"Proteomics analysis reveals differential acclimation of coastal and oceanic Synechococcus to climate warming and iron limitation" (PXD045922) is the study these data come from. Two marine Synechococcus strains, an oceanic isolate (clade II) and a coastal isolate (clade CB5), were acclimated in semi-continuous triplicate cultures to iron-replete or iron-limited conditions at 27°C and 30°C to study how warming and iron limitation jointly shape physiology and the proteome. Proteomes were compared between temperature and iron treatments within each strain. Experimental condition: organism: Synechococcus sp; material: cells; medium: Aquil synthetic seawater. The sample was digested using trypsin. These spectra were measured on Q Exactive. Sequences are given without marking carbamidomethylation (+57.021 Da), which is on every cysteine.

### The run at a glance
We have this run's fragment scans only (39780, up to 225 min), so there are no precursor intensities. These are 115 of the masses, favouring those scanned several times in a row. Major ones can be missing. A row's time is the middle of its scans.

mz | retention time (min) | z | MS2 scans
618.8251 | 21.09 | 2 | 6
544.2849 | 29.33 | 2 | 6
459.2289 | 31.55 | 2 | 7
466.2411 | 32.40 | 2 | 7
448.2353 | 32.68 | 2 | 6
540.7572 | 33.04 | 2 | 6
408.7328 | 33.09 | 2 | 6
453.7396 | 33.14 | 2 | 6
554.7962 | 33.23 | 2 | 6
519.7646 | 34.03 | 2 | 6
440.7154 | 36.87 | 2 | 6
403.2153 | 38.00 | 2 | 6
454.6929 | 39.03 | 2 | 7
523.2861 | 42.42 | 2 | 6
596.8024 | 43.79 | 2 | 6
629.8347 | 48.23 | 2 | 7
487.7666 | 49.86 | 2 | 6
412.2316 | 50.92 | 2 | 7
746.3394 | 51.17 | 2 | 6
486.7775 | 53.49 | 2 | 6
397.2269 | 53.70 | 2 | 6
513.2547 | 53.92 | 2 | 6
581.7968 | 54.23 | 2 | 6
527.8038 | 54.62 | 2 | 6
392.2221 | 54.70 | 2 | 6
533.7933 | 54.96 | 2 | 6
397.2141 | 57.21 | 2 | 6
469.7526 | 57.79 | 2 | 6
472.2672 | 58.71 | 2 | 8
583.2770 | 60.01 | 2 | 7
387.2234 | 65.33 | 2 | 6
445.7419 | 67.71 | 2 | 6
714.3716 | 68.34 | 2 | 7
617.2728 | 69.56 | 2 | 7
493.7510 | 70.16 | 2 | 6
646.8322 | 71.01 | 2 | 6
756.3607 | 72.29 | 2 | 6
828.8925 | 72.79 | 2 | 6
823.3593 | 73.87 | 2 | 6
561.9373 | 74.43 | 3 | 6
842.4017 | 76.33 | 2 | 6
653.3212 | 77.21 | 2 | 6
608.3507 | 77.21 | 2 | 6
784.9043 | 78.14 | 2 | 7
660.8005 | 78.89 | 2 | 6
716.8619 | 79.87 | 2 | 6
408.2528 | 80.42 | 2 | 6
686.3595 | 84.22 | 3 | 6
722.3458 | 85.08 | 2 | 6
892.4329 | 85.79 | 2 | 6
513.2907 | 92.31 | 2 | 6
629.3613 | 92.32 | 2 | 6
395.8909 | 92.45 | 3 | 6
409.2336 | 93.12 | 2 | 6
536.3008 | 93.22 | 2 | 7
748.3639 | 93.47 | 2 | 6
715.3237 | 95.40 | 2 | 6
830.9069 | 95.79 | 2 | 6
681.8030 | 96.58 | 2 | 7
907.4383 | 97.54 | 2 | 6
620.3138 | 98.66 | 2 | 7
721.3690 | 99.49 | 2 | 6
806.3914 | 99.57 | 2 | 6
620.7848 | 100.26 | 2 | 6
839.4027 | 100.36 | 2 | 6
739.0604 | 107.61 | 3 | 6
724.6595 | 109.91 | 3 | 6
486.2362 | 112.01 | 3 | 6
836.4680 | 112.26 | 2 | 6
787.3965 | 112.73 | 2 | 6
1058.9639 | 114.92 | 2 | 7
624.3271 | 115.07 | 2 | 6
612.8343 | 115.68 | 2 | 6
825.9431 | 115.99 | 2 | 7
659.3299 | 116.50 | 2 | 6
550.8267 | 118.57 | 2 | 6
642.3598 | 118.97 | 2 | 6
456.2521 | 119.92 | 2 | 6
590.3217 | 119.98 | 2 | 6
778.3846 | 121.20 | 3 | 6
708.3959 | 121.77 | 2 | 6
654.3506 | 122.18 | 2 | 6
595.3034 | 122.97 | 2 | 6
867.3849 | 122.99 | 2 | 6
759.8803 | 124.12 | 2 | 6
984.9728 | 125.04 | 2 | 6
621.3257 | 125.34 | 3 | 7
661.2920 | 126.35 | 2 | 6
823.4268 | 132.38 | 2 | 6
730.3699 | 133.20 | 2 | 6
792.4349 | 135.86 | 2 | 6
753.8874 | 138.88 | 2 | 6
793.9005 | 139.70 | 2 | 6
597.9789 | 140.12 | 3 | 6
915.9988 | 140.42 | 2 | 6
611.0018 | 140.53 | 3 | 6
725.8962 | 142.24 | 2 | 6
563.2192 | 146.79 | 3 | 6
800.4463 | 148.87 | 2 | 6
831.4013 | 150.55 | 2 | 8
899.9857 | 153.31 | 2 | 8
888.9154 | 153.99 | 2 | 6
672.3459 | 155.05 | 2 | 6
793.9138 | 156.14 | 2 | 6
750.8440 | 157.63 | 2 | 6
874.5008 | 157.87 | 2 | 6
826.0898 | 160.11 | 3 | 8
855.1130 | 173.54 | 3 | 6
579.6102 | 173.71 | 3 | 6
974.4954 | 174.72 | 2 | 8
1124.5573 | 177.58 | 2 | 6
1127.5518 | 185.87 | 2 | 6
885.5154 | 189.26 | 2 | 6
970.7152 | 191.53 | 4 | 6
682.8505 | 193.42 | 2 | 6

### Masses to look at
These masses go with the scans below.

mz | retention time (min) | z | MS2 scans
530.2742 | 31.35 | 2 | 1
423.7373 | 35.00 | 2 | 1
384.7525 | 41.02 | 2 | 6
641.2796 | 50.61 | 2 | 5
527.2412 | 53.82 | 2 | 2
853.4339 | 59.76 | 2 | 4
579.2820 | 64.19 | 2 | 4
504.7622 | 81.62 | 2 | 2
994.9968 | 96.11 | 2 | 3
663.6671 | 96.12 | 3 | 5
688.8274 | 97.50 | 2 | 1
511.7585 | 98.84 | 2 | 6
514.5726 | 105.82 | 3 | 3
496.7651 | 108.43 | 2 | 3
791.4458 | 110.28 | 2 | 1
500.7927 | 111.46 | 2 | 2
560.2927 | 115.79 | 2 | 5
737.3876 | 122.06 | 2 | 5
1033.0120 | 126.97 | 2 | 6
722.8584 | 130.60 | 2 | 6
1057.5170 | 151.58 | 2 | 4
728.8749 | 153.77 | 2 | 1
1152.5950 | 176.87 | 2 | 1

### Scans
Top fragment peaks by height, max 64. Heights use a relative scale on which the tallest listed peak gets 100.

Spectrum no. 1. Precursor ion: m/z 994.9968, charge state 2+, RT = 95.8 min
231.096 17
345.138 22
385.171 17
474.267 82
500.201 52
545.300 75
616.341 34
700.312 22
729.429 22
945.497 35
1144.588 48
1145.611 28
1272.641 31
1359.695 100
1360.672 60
Fragment assignments:
y4 474.27
y5 +A 545.30
y6 +A 616.34
y7 +L 729.43
y9 +SE 945.50
y11 +AQ 1144.59
y12 +Q 1272.64
y13 +S 1359.70
b4-H2O 385.17
b5-NH3 500.20
b7-NH3 700.31
int(TE) 231.10
int(TEN) 345.14
Rank 1: TATENLSQAQSELAAAQQK - strong

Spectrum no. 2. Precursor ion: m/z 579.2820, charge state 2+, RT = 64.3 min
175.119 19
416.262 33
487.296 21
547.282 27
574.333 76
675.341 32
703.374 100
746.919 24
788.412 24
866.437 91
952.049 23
Fragment assignments:
y1 +R 175.12
y4 +GAL 416.26
y5 +A 487.30
y6 +S 574.33
y7 +E 703.37
y8 +Y 866.44
Rank 1: AGYYESAGALR - very strong

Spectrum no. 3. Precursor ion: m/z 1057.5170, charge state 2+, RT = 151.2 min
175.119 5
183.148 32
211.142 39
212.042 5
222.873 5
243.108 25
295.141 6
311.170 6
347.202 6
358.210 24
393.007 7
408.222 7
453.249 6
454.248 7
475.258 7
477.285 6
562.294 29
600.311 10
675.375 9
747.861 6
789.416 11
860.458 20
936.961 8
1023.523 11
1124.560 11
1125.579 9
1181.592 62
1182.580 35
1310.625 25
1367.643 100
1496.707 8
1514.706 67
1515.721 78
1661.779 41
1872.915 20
Fragment assignments:
y1 +R 175.12
y3 +TA 347.20
y4 +Q 475.26
y5 +S 562.29
y6 +L 675.38
y7 +N 789.42
y8 +A 860.46
y9 +Y 1023.52
y10 +T 1124.56
y11 +G 1181.59
y12 +E 1310.63
y13 +G 1367.64
y14 +F 1514.71
y15 +F 1661.78
b3 +GGQ 243.11
b5 +PL 453.25
b6 +F 600.31
y14-H2O 1496.71
int(PL-CO) 183.15
int(PL) 211.14
int(FF) 295.14
int(PLF) 358.21
y14 iso1 1515.72
Rank 1: GGQPLFFGEGTYANLSQTAR - very strong

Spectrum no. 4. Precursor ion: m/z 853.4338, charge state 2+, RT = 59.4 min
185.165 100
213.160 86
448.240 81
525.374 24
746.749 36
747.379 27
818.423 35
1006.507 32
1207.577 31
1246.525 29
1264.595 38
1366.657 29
Fragment assignments:
y4 448.24
y7 +EAV 747.38
y8 +A 818.42
y10 +ST 1006.51
y12 +SN 1207.58
y13 +G 1264.60
b2 +VL 213.16
a2 185.17
Rank 1: VLAGTGSNSTAEAVEATK - strong

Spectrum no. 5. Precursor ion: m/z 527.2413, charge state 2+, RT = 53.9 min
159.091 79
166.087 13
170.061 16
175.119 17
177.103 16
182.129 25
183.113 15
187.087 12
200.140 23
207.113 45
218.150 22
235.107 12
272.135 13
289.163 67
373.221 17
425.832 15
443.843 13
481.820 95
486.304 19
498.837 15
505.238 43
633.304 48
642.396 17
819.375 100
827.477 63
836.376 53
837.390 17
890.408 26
Fragment assignments:
y1 +R 175.12
y2 +N 289.16
y4 +TD 505.24
y5 +Q 633.30
y6 +W 819.38
y7 +A 890.41
b2 +YA 235.11
y2-NH3 272.14
a2 207.11
imm(W) 159.09
Rank 1: YAWQTDNR - very strong

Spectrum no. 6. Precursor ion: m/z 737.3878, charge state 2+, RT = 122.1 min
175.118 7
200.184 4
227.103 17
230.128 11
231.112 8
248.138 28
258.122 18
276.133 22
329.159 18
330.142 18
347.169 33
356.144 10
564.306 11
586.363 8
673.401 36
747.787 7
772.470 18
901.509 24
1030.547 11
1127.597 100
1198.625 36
Fragment assignments:
y1 +R 175.12
y5 586.36
y6 +S 673.40
y7 +V 772.47
y8 +E 901.51
y9 +E 1030.55
y10 +P 1127.60
y10^2 564.31
y11 +A 1198.63
b2 +QF 276.13
b3 +A 347.17
b2-H2O 258.12
b3-H2O 329.16
b3-NH3 330.14
a2 248.14
int(PE) 227.10
int(PEE) 356.14
Rank 1: QFAPEEVSAQVLR - very strong

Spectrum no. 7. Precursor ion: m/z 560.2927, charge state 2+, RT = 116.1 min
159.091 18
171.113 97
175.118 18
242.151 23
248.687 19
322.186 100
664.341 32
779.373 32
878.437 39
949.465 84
Fragment assignments:
y1 +R 175.12
y2 +F 322.19
y5 +LND 664.34
y6 +D 779.37
y7 +V 878.44
y8 +A 949.47
b2 +AV 171.11
b3 +A 242.15
Rank 1: AVAVDLNDFR - very strong

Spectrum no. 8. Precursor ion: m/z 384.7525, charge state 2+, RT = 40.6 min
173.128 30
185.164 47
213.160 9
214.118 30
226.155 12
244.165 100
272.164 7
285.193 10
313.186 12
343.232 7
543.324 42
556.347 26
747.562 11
Fragment assignments:
y2 +PK 244.17
y3 +V 343.23
y6 +GGV 556.35
b2 +IV 213.16
y2-H2O 226.16
a2 185.16
int(VGG) 214.12
int(VGGV) 313.19
Rank 1: IVGGVVPK - strong

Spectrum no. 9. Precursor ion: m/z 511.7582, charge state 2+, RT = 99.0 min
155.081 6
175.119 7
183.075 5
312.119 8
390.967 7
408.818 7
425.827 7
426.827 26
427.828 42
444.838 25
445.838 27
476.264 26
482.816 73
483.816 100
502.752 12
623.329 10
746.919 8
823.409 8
Fragment assignments:
y1 +R 175.12
y4 +GLM 476.26
y5 +F 623.33
y7 +EA 823.41
b2-NH3 183.08
b3-NH3 312.12
parent-H2O^2 502.75
Rank 1: QAEAFGLMR - very strong

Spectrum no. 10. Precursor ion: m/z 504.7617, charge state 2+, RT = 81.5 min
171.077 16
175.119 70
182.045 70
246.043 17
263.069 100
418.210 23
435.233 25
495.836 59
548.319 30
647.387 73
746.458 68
Fragment assignments:
y1 +R 175.12
y3 +PY 435.23
y4 +L 548.32
y5 +V 647.39
y6 +V 746.46
b2 +DM[+15.9949] 263.07
y3-NH3 418.21
Rank 1: DM[+15.9949]VVLPYR - very strong

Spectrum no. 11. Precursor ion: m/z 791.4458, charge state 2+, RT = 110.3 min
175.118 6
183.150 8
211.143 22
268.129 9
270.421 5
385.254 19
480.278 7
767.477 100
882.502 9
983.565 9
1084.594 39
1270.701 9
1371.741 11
Fragment assignments:
y1 +R 175.12
y3 +PL 385.25
y7 767.48
y8 +D 882.50
y10 +TT 1084.59
y12 +SV 1270.70
y13 +T 1371.74
b2 +LP 211.14
b5-H2O 480.28
a2 183.15
Rank 1: LPTSVTTDPSVVPLR - very strong

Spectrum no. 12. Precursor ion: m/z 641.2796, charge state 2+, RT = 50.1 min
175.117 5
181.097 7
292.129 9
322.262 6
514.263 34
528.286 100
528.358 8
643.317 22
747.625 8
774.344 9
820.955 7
Fragment assignments:
y1 +R 175.12
y5 528.29
y6 +D 643.32
y7 +M 774.34
int(YQ) 292.13
Rank 1: DTYQMDPANAR - strong

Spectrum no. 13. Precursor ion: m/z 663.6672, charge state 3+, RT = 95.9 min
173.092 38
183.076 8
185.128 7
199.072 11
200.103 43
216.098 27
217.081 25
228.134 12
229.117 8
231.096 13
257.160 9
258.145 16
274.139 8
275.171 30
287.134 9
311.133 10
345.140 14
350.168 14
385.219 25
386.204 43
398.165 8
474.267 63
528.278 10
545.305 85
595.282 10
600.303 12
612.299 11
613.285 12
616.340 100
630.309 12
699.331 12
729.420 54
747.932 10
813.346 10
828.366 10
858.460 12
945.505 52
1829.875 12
Same neutral mass as scan 1, at another charge and at about the same time. Recurring here: scan 1's y4, y5, y6, y7 and y9.
Fragment assignments:
y2 +QK 275.17
y4 +AQ 474.27
y5 +A 545.31
y6 +A 616.34
y7 +L 729.42
y8 +E 858.46
y9 +S 945.51
b2 +TA 173.09
b3 +T 274.14
b6 +ENL 630.31
y2-H2O 257.16
y2-NH3 258.15
y3-H2O 385.22
y3-NH3 386.20
y5-NH3 528.28
b6-H2O 612.30
b6-NH3 613.29
b7-H2O 699.33
b8-NH3 828.37
int(LA) 185.13
int(SE-H2O) 199.07
int(QA) 200.10
int(SQ) 216.10
int(SE) 217.08
int(NL) 228.13
int(TE) 231.10
int(SQA) 287.13
int(TEN) 345.14
Rank 1: TATENLSQAQSELAAAQQK - very strong

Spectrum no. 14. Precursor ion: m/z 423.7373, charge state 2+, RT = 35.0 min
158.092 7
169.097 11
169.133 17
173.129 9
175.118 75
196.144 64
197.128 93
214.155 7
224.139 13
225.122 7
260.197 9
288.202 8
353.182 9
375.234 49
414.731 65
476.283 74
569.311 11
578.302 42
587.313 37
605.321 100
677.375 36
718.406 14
Fragment assignments:
y1 +R 175.12
y2 +I 288.20
y3 +S 375.23
y4 +T 476.28
y5 +E 605.32
y6 +L 718.41
y1-NH3 158.09
y5-H2O 587.31
b2-H2O 224.14
b2-NH3 225.12
b3-H2O 353.18
a2 214.16
parent-H2O^2 414.73
Rank 1: QLETSIR - very strong

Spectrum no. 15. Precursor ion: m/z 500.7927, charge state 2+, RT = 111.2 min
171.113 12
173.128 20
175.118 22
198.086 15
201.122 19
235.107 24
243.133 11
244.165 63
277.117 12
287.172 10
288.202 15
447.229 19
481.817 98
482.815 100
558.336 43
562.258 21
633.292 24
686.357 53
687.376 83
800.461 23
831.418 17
Fragment assignments: -
Rank 1: unknown

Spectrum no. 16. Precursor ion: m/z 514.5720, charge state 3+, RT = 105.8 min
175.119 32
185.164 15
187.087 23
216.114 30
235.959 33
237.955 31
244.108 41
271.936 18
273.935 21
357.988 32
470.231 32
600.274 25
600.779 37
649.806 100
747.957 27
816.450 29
Fragment assignments:
y1 +R 175.12
y8^2 470.23
y10^2 +ME 600.27
y11^2 +V 649.81
b2 +GW 244.11
a2 216.11
y10^2 iso1 600.78
Rank 1: GWVMEPVEQTTSR with a sodium ion in place of a proton (+21.982 Da); the site is not settled - weak

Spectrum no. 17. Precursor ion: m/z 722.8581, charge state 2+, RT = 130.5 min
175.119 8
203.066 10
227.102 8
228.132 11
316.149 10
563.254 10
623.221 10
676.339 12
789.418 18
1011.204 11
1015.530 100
Fragment assignments:
y1 +R 175.12
y4 +EQM 563.25
y5 +L 676.34
y6 +L 789.42
y8 +PE 1015.53
b2 +SD 203.07
b3 +L 316.15
int(PE) 227.10
int(LN) 228.13
Rank 1: SDLNPELLEQMR - very strong

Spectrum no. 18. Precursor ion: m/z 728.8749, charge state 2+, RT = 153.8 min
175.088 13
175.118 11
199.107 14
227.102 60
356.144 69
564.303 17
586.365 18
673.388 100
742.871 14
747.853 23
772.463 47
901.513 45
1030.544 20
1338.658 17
Against scan 6, the neutral mass is about 17.03 Da lighter. The peaks in common include that scan's y1, y5, y6, y7, y8, y9 and y10^2.
Fragment assignments:
y1 +R 175.12
y5 586.37
y6 +S 673.39
y7 +V 772.46
y8 +E 901.51
y9 +E 1030.54
y10^2 +P 564.30
int(PE-CO) 199.11
int(PE) 227.10
int(PEE) 356.14
Rank 1: [-17.0265]-QFAPEEVSAQVLR - very strong

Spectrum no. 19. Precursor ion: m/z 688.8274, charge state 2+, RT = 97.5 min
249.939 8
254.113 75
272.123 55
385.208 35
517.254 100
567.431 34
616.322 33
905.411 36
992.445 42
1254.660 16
Fragment assignments:
y5 517.25
y6 +V 616.32
y9 +SSD 905.41
y10 +S 992.45
b2 +[+42.0106]-TQ 272.12
b3 +L 385.21
b2-H2O 254.11
Rank 1: [+42.0106]-TQLSSSDVPGMGR - strong

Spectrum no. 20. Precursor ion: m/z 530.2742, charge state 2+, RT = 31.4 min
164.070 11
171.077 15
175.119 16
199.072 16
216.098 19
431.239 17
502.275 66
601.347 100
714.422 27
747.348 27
Fragment assignments:
y1 +R 175.12
y4 +QAG 431.24
y5 +A 502.28
y6 +V 601.35
y7 +I 714.42
b2-H2O 199.07
Rank 1: ESEIVAQAGR - very strong

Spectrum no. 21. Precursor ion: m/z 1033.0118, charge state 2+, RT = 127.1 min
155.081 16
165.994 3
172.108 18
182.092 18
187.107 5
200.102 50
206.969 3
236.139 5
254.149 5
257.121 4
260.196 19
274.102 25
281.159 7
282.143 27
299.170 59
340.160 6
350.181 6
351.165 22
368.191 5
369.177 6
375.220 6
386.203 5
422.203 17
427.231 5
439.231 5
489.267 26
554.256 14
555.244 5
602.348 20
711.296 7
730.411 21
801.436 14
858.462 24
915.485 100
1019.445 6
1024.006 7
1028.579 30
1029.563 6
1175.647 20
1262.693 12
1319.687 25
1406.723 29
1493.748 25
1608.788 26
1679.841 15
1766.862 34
Fragment assignments: -
Rank 1: not identified

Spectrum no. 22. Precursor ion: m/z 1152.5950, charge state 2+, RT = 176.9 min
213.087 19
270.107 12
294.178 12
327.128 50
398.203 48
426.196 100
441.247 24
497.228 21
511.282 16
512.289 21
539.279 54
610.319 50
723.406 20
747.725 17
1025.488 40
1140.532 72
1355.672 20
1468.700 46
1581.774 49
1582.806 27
Fragment assignments:
y2 +FK 294.18
y3 +F 441.25
y4 +A 512.29
y9 1025.49
y10 +N[+0.9840] 1140.53
y13 +NTL 1468.70
y14 +I 1581.77
b7 610.32
b8 +I 723.41
int(PD) 213.09
int(PDG) 270.11
int(PDGG) 327.13
int(PDGGV) 426.20
int(PDGGVI) 539.28
Rank 1: ALPDGGVIINTLN[+0.9840]GDQNVAFFK - strong

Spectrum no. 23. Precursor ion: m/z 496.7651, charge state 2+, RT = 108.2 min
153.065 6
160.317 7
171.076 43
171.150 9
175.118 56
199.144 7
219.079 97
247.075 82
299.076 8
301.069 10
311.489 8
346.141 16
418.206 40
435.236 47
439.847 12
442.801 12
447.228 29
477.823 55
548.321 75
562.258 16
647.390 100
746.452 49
Against scan 10, the neutral mass is about 15.99 Da lighter. The peaks in common include scan 10's y1, y3, y4, y5 and y6. Shifted by that mass: scan 10's b2 to 247.08.
Fragment assignments:
y1 +R 175.12
y3 +PY 435.24
y4 +L 548.32
y5 +V 647.39
y6 +V 746.45
b2 +DM 247.08
b3 +V 346.14
y3-NH3 418.21
a2 219.08
int(VV-CO) 171.15
int(VV) 199.14
Rank 1: DMVVLPYR - very strong

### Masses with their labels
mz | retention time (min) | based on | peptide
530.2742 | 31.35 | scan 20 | ESEIVAQAGR
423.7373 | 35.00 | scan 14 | QLETSIR
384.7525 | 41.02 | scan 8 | IVGGVVPK
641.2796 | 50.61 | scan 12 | DTYQMDPANAR
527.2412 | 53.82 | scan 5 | YAWQTDNR
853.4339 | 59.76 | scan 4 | VLAGTGSNSTAEAVEATK
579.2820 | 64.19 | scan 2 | AGYYESAGALR
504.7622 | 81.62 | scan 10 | DM[+15.9949]VVLPYR
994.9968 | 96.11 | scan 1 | TATENLSQAQSELAAAQQK
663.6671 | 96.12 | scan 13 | TATENLSQAQSELAAAQQK
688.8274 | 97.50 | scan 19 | [+42.0106]-TQLSSSDVPGMGR
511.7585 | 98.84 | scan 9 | QAEAFGLMR
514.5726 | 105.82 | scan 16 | GWVMEPVEQTTSR plus a sodium ion in place of a proton (+21.982 Da), site not determined (only a guess)
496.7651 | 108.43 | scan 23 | DMVVLPYR
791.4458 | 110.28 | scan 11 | LPTSVTTDPSVVPLR
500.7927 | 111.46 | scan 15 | unlabelled
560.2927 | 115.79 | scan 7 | AVAVDLNDFR
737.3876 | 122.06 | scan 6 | QFAPEEVSAQVLR
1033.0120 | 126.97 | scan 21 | unlabelled
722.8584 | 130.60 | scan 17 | SDLNPELLEQMR
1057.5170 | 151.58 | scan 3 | GGQPLFFGEGTYANLSQTAR
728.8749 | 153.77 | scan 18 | [-17.0265]-QFAPEEVSAQVLR
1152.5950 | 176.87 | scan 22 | ALPDGGVIINTLN[+0.9840]GDQNVAFFK